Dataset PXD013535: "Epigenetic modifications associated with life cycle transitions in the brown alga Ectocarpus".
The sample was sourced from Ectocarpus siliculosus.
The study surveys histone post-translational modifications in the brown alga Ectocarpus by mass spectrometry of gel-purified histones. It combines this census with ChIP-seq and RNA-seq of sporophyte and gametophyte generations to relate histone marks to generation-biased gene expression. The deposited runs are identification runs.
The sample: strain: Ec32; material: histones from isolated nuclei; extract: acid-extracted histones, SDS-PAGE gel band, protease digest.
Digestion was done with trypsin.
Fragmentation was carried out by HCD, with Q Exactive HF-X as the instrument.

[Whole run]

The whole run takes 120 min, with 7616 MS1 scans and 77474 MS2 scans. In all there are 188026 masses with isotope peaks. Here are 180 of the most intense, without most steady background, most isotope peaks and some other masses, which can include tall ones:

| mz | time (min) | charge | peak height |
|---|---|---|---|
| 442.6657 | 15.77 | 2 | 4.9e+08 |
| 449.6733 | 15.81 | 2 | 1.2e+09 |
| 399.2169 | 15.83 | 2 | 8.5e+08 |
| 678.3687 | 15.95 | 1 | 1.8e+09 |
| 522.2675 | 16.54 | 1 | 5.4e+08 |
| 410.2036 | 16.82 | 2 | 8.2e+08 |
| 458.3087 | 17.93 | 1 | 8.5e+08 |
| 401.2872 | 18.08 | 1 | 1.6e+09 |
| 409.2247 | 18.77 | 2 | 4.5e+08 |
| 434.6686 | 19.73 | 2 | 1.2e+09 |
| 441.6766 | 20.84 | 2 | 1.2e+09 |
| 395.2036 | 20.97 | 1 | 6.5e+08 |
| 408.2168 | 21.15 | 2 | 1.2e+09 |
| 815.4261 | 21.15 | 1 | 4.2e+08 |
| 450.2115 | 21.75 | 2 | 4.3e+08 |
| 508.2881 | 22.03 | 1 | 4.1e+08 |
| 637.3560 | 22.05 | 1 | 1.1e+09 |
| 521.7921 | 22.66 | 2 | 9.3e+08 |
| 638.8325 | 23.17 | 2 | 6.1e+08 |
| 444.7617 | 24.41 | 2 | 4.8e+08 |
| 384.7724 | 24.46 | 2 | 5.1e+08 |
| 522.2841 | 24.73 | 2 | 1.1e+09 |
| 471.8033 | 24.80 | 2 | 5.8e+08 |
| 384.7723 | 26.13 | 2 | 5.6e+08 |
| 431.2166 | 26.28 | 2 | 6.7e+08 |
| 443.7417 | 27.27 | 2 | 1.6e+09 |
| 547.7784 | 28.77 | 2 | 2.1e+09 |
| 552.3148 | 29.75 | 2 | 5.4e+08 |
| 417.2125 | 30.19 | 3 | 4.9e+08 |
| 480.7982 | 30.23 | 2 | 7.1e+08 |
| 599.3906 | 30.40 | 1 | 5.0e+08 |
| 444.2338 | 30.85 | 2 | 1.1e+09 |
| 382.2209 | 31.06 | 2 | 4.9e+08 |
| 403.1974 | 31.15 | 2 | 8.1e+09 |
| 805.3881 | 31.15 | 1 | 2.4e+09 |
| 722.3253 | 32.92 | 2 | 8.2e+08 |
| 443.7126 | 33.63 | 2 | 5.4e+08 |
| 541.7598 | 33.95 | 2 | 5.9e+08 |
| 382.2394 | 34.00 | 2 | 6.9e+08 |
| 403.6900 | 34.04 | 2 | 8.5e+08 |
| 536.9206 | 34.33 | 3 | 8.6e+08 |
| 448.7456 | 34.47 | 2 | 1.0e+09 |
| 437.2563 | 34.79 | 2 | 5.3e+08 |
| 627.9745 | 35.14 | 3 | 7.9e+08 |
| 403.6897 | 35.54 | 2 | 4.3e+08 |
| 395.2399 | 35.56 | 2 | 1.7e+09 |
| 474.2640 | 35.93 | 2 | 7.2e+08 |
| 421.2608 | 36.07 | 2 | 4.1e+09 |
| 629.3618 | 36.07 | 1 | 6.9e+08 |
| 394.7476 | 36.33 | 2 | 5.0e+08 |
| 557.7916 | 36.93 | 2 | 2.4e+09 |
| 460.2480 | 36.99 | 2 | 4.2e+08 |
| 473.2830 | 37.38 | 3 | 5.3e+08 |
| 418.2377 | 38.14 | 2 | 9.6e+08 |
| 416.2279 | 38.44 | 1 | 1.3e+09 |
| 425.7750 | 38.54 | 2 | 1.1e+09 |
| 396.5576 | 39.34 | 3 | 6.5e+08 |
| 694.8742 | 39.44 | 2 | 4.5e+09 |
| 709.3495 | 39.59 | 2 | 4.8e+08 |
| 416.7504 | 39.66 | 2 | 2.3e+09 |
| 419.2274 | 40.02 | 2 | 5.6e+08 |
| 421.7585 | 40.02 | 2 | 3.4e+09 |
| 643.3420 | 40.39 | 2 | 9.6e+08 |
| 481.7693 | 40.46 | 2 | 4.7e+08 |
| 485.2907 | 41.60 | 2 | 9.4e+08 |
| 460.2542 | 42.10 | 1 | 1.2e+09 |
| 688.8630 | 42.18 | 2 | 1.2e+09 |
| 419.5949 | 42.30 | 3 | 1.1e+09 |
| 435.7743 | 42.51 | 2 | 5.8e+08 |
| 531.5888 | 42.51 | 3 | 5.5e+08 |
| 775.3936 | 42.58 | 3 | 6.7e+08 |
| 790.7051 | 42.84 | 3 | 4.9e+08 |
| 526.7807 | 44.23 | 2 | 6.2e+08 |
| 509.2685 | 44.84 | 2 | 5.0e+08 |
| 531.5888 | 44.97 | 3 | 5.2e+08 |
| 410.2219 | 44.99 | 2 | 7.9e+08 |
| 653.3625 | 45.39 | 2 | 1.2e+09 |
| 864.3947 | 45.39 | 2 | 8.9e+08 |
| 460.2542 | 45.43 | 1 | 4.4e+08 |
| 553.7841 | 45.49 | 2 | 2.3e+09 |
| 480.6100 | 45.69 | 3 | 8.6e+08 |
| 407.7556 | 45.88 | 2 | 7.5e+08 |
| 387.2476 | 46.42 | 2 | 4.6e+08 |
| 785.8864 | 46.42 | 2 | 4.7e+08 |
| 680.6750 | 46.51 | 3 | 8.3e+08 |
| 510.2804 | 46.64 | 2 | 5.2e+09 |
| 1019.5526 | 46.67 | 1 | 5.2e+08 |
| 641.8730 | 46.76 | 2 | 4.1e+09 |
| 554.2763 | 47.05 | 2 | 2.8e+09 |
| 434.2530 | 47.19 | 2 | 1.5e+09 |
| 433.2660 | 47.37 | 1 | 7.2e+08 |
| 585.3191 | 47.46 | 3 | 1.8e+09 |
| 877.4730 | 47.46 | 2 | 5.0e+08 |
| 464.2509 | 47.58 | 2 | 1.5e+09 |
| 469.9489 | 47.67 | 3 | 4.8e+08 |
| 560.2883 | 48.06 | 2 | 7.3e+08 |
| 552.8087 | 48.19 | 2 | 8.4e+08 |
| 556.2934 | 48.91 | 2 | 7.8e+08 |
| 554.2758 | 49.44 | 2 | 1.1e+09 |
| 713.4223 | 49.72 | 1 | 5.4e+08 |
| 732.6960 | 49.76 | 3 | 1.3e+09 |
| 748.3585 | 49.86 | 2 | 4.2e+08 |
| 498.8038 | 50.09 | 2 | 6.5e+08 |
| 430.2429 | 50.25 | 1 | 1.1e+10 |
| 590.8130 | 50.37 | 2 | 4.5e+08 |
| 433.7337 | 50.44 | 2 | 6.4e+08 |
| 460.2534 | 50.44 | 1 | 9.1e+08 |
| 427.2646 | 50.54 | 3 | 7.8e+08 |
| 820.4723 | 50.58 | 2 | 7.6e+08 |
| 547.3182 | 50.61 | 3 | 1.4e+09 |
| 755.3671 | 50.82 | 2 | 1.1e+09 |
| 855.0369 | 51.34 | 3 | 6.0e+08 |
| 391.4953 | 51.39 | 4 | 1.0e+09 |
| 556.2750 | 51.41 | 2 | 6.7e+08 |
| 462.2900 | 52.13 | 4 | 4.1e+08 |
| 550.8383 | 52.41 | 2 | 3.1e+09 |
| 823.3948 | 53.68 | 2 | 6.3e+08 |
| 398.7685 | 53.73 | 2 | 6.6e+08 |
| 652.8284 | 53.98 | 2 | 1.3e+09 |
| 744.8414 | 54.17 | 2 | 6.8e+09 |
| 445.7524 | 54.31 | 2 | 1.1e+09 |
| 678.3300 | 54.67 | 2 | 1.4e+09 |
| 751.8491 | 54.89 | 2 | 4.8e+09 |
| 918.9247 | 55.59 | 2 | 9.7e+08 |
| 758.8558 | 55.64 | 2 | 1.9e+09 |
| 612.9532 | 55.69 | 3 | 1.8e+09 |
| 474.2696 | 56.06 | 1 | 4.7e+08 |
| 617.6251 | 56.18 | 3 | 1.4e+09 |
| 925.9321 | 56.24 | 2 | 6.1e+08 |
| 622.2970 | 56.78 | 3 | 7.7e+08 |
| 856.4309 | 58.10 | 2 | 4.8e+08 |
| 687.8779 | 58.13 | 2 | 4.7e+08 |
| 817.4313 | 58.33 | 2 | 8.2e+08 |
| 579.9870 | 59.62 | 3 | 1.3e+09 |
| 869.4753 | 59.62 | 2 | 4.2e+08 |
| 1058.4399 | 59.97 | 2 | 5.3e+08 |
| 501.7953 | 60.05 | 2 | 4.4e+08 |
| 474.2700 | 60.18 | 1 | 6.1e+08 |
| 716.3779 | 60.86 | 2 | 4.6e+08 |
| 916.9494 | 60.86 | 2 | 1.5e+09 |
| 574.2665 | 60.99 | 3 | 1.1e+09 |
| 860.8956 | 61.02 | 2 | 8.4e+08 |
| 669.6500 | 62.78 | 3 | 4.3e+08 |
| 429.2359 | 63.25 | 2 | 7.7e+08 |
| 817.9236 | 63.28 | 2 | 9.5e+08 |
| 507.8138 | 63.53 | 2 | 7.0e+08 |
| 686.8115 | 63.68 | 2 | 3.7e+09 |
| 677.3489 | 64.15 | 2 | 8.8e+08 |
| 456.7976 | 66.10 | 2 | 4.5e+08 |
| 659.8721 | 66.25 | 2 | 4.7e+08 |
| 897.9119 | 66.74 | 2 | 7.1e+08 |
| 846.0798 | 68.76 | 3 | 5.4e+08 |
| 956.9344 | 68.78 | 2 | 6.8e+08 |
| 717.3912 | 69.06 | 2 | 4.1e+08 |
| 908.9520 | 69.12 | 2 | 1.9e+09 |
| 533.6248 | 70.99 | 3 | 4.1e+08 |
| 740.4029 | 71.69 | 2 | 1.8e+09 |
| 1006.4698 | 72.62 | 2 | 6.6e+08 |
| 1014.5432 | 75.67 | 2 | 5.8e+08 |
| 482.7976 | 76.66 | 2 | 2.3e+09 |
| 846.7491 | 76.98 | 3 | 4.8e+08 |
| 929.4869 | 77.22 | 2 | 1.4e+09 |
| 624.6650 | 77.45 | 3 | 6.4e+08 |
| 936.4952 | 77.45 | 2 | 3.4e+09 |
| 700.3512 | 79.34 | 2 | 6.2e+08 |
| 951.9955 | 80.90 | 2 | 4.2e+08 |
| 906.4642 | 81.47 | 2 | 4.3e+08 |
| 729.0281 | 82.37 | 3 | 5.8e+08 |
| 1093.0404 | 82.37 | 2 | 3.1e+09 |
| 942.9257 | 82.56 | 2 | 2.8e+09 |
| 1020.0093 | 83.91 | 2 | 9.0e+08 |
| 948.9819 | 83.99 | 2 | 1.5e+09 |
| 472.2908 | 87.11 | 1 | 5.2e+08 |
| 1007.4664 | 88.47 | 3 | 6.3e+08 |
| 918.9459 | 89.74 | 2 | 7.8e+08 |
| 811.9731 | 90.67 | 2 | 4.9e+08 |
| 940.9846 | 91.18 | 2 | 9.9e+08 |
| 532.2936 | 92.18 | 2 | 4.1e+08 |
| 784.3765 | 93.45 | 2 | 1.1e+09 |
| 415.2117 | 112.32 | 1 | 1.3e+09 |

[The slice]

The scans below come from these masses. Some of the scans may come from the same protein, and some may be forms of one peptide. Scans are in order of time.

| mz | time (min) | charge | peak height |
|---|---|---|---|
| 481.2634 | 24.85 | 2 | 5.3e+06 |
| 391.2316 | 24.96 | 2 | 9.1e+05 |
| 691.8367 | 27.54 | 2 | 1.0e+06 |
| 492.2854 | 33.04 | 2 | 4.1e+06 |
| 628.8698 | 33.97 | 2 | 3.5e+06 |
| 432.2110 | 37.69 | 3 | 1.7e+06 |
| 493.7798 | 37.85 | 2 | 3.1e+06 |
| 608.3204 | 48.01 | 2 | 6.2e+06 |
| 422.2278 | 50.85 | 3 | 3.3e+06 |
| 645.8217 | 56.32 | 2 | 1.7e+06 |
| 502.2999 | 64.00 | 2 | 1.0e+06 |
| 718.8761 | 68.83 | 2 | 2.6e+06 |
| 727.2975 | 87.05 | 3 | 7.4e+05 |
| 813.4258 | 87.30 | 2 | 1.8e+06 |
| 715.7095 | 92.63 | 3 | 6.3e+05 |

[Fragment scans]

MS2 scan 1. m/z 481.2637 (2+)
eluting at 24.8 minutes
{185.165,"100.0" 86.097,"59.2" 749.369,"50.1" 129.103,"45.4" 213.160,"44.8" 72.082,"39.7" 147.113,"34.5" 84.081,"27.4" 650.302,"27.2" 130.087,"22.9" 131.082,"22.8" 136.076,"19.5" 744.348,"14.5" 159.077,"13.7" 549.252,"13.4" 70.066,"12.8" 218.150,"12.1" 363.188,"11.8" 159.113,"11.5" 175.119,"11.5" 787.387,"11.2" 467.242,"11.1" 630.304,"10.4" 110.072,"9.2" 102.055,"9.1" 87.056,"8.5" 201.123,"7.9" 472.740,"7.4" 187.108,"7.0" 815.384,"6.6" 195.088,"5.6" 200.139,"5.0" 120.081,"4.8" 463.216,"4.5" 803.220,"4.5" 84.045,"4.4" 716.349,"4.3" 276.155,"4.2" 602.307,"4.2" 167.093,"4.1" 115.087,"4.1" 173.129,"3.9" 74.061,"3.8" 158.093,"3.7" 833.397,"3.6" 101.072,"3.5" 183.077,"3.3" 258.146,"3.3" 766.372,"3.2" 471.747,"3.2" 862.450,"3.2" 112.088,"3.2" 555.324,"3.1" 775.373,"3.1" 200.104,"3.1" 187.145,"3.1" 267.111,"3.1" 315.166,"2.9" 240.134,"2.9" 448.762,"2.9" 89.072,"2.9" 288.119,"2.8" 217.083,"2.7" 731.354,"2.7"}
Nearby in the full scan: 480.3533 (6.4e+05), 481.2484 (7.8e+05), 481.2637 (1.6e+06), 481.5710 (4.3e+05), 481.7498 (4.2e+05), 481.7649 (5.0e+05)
Candidates, best first:
#1 VIVTGESEK: high, 99%
What each peak is: 72.082: immonium V | 74.061: immonium T | 84.045: immonium E-H2O | 84.081: immonium K-NH3 | 86.097: immonium L/I | 102.055: immonium E | 129.103: y(1)-H2O | 130.087: y(1)-NH3 | 131.082: internal TG-CO | 147.113: y(1) | 159.077: internal TG | 173.129: internal VT-CO | 185.165: a(2) | 201.123: internal VT | 213.160: b(2) | 217.083: internal ES | 258.146: y(2)-H2O | 276.155: y(2) | 288.119: internal TGE | 363.188: y(3) | 549.252: y(5) | 650.302: y(6) | 731.354: y(7)-H2O | 749.369: y(7) | 862.450: y(8)

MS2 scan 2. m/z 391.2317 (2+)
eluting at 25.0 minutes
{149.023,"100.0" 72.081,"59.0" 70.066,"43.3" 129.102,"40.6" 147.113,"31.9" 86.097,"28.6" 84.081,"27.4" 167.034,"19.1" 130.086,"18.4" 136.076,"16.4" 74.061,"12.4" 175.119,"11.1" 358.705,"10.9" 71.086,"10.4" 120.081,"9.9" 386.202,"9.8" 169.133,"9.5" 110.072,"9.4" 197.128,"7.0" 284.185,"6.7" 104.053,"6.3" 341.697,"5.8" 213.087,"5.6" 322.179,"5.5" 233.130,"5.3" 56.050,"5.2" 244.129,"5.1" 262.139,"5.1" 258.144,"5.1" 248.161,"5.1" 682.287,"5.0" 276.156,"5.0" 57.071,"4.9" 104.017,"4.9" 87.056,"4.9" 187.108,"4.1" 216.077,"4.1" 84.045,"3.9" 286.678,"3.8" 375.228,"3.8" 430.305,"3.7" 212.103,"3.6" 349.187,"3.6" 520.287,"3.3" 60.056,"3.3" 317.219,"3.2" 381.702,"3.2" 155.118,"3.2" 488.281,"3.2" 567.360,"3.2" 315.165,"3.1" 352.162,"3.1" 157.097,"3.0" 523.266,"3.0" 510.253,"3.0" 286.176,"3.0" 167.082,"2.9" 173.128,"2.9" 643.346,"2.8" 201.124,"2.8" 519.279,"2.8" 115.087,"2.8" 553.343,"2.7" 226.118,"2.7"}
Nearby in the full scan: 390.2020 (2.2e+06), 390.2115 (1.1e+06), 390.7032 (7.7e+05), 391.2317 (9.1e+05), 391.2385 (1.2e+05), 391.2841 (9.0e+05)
Candidates, best first:
#1 VDHLGIK: high, 98%
What each peak is: 72.081: immonium V | 84.081: immonium K-NH3 | 86.097: immonium L/I | 110.072: immonium H | 129.102: y(1)-H2O | 130.086: y(1)-NH3 | 147.113: y(1) | 187.108: a(2) | 233.130: b(4)^2 | 284.185: y(5)^2 | 317.219: y(3) | 341.697: y(6)^2 | 352.162: b(3) | 430.305: y(4) | 567.360: y(5)

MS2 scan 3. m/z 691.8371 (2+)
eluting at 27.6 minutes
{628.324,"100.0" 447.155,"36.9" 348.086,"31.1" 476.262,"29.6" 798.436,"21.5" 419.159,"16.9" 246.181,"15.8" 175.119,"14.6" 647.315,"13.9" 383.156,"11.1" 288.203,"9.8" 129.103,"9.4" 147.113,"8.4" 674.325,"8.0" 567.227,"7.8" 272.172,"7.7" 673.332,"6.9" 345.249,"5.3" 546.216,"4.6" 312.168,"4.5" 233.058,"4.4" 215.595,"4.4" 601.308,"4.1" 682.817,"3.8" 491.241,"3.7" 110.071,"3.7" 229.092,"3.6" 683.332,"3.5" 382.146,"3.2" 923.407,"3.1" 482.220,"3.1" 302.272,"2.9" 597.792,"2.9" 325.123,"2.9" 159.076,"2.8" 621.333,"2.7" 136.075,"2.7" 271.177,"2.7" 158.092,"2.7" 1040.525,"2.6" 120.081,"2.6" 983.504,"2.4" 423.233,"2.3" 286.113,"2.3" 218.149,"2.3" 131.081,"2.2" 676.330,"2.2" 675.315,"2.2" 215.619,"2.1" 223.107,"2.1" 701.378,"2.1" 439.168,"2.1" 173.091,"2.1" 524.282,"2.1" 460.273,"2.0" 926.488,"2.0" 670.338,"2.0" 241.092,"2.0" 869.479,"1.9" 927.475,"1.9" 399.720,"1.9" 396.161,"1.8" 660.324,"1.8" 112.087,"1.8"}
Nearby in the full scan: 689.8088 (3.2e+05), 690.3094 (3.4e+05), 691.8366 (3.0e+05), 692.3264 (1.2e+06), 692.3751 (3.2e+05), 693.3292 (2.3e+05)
Candidates, best first:
#1 GGGGGGGGGAPPLAEGSK: high, 99%
What each peak is: 129.103: y(1)-H2O | 147.113: y(1) | 229.092: b(4) | 286.113: b(5) | 325.123: b(6)-H2O | 382.146: b(7)-H2O | 439.168: b(8)-H2O | 491.241: y(5) | 567.227: b(10)-H2O | 597.792: y(15)-NH3^2 | 682.817: precursor-H2O^2 | 683.332: precursor-NH3^2 | 701.378: y(7) | 798.436: y(8) | 869.479: y(9) | 926.488: y(10) | 983.504: y(11) | 1040.525: y(12)

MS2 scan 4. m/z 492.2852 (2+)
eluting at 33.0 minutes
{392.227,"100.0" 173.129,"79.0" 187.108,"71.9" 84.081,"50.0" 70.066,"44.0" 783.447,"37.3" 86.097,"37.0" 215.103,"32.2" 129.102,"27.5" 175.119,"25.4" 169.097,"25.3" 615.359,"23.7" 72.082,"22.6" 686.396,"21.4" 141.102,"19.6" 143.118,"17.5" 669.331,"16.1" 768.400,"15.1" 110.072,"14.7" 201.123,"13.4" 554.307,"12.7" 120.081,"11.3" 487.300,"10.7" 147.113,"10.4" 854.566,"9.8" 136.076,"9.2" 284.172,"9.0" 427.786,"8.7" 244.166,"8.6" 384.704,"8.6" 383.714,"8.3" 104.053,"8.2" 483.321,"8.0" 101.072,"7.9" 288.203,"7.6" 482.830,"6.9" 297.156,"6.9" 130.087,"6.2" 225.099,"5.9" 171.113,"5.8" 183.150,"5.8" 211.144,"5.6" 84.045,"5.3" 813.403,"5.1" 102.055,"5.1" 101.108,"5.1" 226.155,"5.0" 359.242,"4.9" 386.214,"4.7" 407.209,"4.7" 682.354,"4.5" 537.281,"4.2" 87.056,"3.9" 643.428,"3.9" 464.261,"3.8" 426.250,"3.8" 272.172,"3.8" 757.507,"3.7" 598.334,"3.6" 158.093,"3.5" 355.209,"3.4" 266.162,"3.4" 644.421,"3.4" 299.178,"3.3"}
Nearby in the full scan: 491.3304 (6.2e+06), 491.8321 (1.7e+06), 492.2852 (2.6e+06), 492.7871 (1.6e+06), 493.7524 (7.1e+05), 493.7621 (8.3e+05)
Candidates, best first:
#1 SIPAQQALR: high, 99%
What each peak is: 70.066: immonium P | 84.045: immonium Q-NH3 | 86.097: immonium L/I | 101.072: immonium Q | 141.102: internal PA-CO | 158.093: y(1)-NH3 | 169.097: internal PA | 173.129: a(2) | 175.119: y(1) | 183.150: internal IP-CO | 201.123: b(2) | 211.144: internal IP | 288.203: y(2) | 297.156: internal PAQ | 359.242: y(3) | 383.714: y(7)-NH3^2 | 392.227: y(7)^2 | 487.300: y(4) | 598.334: y(5)-NH3 | 615.359: y(5) | 686.396: y(6) | 783.447: y(7)

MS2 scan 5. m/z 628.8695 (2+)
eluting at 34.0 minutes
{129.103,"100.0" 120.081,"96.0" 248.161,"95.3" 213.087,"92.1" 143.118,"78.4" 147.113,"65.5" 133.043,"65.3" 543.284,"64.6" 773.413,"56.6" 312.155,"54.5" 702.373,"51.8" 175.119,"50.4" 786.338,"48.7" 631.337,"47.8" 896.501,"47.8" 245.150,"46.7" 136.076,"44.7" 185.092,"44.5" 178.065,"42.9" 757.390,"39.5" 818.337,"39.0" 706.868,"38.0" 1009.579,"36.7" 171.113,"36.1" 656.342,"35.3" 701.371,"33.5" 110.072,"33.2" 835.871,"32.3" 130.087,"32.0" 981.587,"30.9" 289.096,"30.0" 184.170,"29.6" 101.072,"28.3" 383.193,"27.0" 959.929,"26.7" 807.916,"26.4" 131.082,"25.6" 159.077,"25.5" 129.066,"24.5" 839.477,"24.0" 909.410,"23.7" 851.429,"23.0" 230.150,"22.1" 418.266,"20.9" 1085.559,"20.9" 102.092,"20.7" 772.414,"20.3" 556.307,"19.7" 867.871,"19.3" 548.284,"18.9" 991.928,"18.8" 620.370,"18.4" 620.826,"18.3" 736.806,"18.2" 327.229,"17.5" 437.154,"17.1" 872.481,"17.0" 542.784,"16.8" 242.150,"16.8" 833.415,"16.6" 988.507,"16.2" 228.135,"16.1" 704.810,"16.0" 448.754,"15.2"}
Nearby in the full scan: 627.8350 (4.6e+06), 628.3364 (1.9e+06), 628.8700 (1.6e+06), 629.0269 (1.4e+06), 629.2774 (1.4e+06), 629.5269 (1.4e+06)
Candidates, best first:
#1 AGLERAQGILTK: medium, 75%
#2 VLRDNIQGITK: very low, 10%
The evidence is split between these peptides.
What each peak is (top candidate): 101.072: a(2) | 129.066: b(2) | 129.103: y(1)-H2O | 130.087: y(1)-NH3 | 147.113: y(1) | 230.150: y(2)-H2O | 242.150: b(3) | 248.161: y(2) | 448.754: b(9)^2 | 896.501: b(9) | 981.587: a(10) | 1009.579: b(10)

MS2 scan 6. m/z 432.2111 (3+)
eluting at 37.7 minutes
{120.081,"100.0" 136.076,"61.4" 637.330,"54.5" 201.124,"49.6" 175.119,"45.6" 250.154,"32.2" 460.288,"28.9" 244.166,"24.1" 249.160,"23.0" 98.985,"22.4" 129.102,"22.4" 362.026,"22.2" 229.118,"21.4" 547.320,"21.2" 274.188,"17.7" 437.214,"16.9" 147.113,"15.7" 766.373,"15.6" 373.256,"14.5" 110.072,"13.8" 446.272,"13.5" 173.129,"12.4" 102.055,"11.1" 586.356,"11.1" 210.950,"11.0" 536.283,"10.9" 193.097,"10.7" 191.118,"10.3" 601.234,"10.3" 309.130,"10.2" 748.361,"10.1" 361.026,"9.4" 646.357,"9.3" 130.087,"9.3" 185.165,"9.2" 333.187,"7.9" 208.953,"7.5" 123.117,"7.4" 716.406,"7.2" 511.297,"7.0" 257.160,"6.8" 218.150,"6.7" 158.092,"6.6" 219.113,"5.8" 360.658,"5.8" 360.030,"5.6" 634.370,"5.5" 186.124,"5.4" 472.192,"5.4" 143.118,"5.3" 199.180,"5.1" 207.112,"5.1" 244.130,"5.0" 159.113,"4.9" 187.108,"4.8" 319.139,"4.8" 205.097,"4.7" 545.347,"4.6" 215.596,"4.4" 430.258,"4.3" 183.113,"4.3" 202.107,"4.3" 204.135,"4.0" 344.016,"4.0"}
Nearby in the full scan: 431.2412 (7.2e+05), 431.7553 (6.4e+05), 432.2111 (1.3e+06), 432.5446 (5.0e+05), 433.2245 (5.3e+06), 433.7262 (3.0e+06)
Candidates, best first:
#1 GNHYEFSSVVR: high, 99%
What each peak is: 102.055: immonium E | 110.072: immonium H | 120.081: immonium F | 136.076: immonium Y | 158.092: y(1)-NH3 | 175.119: y(1) | 257.160: y(2)-NH3 | 274.188: y(2) | 309.130: b(3) | 373.256: y(3) | 460.288: y(4) | 472.192: b(4) | 547.320: y(5) | 601.234: b(5)

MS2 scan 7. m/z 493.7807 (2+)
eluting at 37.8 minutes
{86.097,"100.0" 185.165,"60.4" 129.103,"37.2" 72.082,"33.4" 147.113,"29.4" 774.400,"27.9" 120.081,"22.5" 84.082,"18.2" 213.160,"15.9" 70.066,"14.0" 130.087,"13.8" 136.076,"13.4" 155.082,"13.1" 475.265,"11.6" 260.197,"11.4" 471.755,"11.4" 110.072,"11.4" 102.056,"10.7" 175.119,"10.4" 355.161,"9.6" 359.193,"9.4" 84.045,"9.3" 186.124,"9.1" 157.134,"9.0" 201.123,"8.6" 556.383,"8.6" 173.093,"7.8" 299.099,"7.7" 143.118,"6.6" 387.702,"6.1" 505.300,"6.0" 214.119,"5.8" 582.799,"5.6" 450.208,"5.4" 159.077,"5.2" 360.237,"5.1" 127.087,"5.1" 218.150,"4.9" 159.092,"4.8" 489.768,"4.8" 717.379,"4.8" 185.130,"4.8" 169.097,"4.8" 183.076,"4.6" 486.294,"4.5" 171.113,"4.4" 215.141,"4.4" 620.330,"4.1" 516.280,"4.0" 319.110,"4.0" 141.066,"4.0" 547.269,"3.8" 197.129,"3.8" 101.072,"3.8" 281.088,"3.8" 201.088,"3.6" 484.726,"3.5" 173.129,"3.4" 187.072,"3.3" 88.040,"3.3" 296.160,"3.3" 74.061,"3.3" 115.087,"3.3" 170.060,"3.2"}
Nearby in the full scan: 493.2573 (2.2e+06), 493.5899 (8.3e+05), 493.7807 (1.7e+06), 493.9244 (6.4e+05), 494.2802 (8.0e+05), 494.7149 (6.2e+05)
Candidates, best first:
#1 LVGPDGSTLK: high, 99%
What each peak is: 70.066: immonium P | 72.082: immonium V | 74.061: immonium T | 84.082: immonium K-NH3 | 86.097: immonium L/I | 88.040: immonium D | 127.087: internal GP-CO | 129.103: y(1)-H2O | 130.087: y(1)-NH3 | 147.113: y(1) | 155.082: internal GP | 185.165: a(2) | 197.129: internal TL-H2O | 213.160: b(2) | 215.141: internal TL | 260.197: y(2) | 359.193: y(7)^2 | 387.702: y(8)^2 | 505.300: y(5) | 620.330: y(6) | 717.379: y(7) | 774.400: y(8)

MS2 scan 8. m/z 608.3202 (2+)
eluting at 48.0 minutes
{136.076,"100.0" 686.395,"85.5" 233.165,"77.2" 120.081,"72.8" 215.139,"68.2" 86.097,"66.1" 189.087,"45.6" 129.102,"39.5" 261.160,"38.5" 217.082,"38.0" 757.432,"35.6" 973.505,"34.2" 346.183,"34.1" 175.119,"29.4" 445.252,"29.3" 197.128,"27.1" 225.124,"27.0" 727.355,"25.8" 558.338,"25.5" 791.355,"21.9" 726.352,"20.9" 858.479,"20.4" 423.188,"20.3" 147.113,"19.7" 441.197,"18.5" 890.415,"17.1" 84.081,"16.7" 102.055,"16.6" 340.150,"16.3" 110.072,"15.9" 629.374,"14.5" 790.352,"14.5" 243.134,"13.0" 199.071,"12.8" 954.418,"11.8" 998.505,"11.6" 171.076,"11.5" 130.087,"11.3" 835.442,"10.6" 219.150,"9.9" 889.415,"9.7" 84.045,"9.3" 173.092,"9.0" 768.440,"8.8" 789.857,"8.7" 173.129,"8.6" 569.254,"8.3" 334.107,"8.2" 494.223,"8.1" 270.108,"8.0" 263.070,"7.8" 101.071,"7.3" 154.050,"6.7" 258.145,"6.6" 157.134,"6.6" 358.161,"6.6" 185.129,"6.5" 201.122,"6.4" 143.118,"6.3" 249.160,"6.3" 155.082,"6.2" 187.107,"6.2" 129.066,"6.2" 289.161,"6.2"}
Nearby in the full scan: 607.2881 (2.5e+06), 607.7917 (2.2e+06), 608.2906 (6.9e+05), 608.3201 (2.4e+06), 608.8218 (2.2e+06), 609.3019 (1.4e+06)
Candidates, best first:
#1 ELDTAGALVGNR: high, 99%
What each peak is: 84.045: immonium E-H2O | 86.097: immonium L/I | 102.055: a(1) | 175.119: y(1) | 215.139: a(2) | 225.124: b(2)-H2O | 243.134: b(2) | 289.161: y(2) | 340.150: b(3)-H2O | 346.183: y(3) | 358.161: b(3) | 441.197: b(4)-H2O | 445.252: y(4) | 558.338: y(5) | 569.254: b(6)-H2O | 629.374: y(6) | 686.395: y(7) | 757.432: y(8) | 858.479: y(9) | 973.505: y(10)

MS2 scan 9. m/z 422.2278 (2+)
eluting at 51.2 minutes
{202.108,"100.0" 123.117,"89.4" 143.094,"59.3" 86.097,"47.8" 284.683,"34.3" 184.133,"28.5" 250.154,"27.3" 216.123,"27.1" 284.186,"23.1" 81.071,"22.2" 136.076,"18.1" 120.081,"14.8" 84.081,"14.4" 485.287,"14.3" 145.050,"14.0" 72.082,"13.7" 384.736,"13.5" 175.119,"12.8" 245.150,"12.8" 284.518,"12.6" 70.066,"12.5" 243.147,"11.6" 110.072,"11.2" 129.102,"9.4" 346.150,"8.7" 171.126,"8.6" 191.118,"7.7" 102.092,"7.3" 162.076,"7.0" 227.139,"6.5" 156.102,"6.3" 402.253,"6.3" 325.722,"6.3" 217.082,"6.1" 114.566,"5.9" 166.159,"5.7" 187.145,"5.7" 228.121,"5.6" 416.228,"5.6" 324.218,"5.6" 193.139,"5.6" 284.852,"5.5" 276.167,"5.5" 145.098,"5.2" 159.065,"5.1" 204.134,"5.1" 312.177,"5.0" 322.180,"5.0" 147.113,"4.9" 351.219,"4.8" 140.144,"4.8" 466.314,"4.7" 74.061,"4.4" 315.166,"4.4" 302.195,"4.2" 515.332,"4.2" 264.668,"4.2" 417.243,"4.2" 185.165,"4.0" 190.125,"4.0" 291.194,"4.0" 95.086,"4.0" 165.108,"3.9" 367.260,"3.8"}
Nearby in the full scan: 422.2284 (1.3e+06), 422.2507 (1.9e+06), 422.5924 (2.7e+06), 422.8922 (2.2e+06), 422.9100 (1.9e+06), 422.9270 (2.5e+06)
Candidates, best first: no confident match

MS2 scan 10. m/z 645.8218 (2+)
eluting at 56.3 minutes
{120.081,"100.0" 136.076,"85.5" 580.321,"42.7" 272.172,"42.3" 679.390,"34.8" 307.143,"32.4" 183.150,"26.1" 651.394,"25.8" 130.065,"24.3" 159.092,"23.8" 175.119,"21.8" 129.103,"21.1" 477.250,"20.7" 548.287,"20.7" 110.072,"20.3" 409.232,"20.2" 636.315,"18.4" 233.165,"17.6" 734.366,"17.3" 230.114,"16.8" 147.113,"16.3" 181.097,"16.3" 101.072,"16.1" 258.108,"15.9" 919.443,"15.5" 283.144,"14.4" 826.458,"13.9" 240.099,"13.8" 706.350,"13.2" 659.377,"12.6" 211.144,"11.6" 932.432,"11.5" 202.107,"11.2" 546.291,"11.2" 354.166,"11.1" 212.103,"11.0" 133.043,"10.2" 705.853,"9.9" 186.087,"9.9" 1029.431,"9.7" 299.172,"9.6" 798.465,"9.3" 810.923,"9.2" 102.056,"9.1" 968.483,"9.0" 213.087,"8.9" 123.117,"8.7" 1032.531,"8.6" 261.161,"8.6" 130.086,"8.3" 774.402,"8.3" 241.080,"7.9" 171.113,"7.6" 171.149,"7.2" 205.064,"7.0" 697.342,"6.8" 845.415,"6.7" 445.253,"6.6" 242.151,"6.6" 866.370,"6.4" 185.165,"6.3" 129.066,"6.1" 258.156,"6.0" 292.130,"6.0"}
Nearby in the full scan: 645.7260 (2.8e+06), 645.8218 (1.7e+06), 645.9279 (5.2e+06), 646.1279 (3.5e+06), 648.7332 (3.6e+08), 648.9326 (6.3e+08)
Candidates, best first: no reliable match

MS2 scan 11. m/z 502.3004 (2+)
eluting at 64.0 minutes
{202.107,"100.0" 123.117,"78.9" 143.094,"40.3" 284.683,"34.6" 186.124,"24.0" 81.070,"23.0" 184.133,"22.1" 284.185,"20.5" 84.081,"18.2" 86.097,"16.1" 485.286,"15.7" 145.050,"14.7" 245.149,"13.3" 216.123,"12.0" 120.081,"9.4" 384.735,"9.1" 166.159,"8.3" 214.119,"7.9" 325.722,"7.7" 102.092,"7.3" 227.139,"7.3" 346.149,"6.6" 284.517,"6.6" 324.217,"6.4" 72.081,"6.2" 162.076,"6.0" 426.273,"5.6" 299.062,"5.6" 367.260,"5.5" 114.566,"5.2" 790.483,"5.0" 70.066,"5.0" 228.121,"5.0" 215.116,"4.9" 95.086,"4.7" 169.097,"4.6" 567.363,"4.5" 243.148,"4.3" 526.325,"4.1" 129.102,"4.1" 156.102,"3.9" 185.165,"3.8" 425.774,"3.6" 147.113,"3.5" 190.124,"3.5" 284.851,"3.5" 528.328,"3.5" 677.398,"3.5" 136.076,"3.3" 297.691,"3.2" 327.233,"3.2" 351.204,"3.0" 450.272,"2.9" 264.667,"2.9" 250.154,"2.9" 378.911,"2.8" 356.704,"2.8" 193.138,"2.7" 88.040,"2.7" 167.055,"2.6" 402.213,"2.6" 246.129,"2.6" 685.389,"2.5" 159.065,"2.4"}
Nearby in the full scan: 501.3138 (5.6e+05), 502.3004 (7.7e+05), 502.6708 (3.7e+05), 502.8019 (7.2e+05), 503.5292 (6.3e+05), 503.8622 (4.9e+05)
Candidates, best first:
#1 NVLGAVVGFK: fairly high, 90%
What each peak is: 72.081: immonium V | 84.081: immonium K-NH3 | 86.097: immonium L/I | 120.081: immonium F | 129.102: y(1)-H2O | 147.113: y(1) | 186.124: a(2) | 214.119: b(2) | 351.204: y(3) | 450.272: y(4) | 677.398: y(7) | 790.483: y(8)

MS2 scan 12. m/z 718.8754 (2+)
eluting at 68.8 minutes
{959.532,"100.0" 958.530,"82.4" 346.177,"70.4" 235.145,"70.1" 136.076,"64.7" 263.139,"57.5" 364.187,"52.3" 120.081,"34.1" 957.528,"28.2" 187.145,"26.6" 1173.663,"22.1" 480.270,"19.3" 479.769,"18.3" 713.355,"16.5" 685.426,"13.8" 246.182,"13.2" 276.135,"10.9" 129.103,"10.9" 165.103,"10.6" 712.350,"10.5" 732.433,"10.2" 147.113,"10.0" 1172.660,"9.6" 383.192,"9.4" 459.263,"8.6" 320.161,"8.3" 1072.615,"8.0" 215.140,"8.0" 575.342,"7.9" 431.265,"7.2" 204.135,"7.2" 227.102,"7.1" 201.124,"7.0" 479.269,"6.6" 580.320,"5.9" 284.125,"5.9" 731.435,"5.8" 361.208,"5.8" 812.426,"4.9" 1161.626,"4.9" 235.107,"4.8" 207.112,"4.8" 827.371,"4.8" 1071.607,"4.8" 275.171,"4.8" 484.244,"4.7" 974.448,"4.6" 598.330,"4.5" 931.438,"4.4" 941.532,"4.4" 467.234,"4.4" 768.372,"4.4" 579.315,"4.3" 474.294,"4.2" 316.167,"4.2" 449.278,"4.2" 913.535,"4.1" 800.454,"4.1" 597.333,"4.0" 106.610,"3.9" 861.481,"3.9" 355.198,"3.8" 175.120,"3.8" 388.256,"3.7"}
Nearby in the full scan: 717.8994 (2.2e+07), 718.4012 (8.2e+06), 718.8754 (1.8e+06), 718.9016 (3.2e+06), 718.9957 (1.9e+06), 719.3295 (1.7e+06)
Candidates, best first:
#1 FQTM(ox)LDPSLLAGK: fairly high, 90%
What each peak is: 120.081: immonium F | 129.103: y(1)-H2O | 147.113: y(1) | 204.135: y(2) | 275.171: y(3) | 276.135: b(2) | 388.256: y(4) | 685.426: y(7) | 800.454: y(8) | 913.535: y(9) | 1161.626: y(11)
Another precursor seems to contribute: YVTIPEGVTIDVK (2+), giving 246.182: y(2) | 263.139: b(2) | 361.208: y(3) | 364.187: b(3) | 474.294: y(4) | 575.342: y(5) | 731.435: y(7) | 957.528: y(9)

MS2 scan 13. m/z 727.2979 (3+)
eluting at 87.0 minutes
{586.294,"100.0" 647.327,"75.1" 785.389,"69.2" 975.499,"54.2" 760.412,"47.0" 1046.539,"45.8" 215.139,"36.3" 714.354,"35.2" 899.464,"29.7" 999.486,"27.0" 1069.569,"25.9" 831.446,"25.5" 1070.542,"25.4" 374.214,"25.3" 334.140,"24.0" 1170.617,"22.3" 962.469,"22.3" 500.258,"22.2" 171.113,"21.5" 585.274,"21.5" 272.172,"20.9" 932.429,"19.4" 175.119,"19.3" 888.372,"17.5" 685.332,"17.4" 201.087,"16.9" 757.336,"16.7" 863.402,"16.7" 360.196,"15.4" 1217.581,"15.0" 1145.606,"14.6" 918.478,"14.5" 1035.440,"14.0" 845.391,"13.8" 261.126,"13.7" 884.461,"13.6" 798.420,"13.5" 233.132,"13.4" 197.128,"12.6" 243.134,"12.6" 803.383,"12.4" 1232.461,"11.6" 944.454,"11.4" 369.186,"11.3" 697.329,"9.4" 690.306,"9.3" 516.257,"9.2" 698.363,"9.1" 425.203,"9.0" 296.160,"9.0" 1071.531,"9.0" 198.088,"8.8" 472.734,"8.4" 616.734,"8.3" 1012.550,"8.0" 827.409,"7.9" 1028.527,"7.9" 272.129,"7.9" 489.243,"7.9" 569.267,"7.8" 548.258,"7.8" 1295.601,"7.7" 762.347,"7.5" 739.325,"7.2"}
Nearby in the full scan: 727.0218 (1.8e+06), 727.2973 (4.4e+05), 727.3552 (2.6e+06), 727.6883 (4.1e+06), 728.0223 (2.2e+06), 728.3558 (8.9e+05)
Candidates, best first: no peptide assigned
Some peaks fit a peptide that may have been co-isolated: EIAEAGADMFVAGSAIFNNPR (3+), giving 175.119: y(1) | 243.134: b(2) | 272.172: y(2) | 500.258: y(4) | 647.327: y(5) | 757.336: b(8) | 760.412: y(6) | 831.446: y(7) | 888.372: b(9) | 918.478: y(8) | 975.499: y(9) | 1035.440: b(10) | 1046.539: y(10) | 1145.606: y(11)

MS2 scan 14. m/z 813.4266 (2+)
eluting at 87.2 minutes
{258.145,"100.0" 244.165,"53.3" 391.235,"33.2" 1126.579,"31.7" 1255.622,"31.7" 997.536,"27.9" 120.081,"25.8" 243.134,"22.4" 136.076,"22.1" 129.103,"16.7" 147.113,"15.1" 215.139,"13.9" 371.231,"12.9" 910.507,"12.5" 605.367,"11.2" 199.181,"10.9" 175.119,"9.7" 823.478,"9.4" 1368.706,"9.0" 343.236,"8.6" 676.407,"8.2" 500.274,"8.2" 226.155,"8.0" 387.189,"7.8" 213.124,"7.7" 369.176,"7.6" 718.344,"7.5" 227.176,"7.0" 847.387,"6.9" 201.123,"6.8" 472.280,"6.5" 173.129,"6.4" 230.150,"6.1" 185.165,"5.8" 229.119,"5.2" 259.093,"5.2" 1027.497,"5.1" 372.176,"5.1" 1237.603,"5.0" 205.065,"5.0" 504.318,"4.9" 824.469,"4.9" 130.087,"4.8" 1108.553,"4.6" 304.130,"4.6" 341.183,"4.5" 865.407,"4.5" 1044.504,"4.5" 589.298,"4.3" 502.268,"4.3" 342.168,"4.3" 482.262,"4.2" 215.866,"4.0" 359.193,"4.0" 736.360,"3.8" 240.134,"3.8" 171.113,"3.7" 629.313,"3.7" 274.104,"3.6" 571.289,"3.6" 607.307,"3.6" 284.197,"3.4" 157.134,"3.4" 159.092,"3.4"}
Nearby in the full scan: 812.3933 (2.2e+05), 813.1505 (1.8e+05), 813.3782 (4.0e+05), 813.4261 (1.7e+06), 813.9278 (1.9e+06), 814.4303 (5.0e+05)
Candidates, best first:
#1 SGLLEESSFATLFPK: high, 99%
What each peak is: 120.081: immonium F | 129.103: y(1)-H2O | 130.087: y(1)-NH3 | 147.113: y(1) | 171.113: internal GL | 199.181: internal LL-CO | 215.139: internal TL | 226.155: y(2)-H2O | 227.176: internal LL | 230.150: a(3) | 240.134: b(3)-H2O | 243.134: internal LE | 244.165: y(2) | 258.145: b(3) | 259.093: internal EE | 284.197: internal GLL | 343.236: a(4) | 371.231: b(4) | 372.176: internal LEE | 391.235: y(3) | 472.280: a(5) | 482.262: b(5)-H2O | 500.274: b(5) | 504.318: y(4) | 605.367: y(5) | 629.313: b(6) | 676.407: y(6) | 823.478: y(7) | 910.507: y(8) | 997.536: y(9) | 1126.579: y(10) | 1237.603: y(11)-H2O | 1255.622: y(11) | 1368.706: y(12)

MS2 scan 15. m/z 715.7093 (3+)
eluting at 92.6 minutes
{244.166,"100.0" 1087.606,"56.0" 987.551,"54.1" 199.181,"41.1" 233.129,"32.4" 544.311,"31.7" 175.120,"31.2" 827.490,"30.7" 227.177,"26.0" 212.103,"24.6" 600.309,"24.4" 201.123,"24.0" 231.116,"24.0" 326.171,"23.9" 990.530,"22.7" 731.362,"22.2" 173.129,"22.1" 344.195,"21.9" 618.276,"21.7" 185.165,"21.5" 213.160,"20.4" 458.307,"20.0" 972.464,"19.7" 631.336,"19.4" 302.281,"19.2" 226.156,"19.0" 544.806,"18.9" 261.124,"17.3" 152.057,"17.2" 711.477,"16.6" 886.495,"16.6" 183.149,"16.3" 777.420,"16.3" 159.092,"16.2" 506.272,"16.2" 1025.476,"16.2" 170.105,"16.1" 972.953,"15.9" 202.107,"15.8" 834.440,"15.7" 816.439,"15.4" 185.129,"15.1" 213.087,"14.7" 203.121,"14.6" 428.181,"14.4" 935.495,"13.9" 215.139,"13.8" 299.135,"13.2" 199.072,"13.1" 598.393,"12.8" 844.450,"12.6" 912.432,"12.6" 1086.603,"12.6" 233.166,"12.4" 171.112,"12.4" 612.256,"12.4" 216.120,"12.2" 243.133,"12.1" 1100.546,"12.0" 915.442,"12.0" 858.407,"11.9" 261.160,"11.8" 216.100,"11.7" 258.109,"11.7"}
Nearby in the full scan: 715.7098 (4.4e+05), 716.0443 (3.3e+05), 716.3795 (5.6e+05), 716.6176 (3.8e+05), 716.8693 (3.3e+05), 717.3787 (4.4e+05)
Candidates, best first:
#1 LLEQFPNSEPYLEDILPK: fairly high, 90%
What each peak is: 199.181: a(2) | 226.156: y(2)-H2O | 227.177: b(2) | 244.166: y(2) | 299.135: internal PNS | 428.181: internal PNSE | 544.311: y(9)^2 | 600.309: y(10)-NH3^2 | 618.276: internal PYLED | 631.336: b(5) | 731.362: internal PYLEDI | 827.490: y(7) | 912.432: b(8)-NH3 | 1087.606: y(9)

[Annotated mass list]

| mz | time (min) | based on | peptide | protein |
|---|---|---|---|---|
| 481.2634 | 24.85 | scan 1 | VIVTGESEK | GSR |
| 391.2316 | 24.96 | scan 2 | VDHLGIK | Uncharacterized protein (D8LS34) |
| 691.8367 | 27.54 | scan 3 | GGGGGGGGGAPPLAEGSK | KRR-R motif-containing protein 1 (D7FR23) |
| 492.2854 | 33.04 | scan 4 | SIPAQQALR | KRR-R motif-containing protein 1 (D7FR23) |
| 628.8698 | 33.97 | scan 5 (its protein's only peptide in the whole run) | AGLERAQGILTK (uncertain) | DYHC16, if the peptide is right (rests on one peptide) |
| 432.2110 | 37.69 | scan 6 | GNHYEFSSVVR | Uncharacterized protein (D8LS34) |
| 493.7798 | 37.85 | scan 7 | LVGPDGSTLK | KRR-R motif-containing protein 1 (D7FR23) |
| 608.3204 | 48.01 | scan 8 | ELDTAGALVGNR | Uncharacterized protein (D8LS34) |
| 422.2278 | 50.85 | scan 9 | unlabelled | - |
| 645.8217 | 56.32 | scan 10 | unlabelled | - |
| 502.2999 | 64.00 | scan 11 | NVLGAVVGFK | Uncharacterized protein (D8LIY4) |
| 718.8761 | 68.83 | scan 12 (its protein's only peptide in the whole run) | FQTM(ox)LDPSLLAGK | ABC transporter (D8LKI6) (rests on one peptide) |
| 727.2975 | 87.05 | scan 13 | unlabelled | - |
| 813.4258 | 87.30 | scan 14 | SGLLEESSFATLFPK | KRR-R motif-containing protein 1 (D7FR23) |
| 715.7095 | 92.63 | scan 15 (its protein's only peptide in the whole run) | LLEQFPNSEPYLEDILPK | PUA domain-containing protein (D8LE03) (rests on one peptide) |

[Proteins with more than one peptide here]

- Scans 2, 6 and 8: 3 peptides of Uncharacterized protein (Esi_0007_0107, D8LS34). These scans cover residues 62-68 and 82-104 of its 298 residues.
- Scans 3, 4, 7 and 14: 4 peptides of KRR-R motif-containing protein 1 (Esi_0021_0005, D7FR23). These scans cover residues 30-44, 104-112, 142-151 and 332-349 of its 398 residues.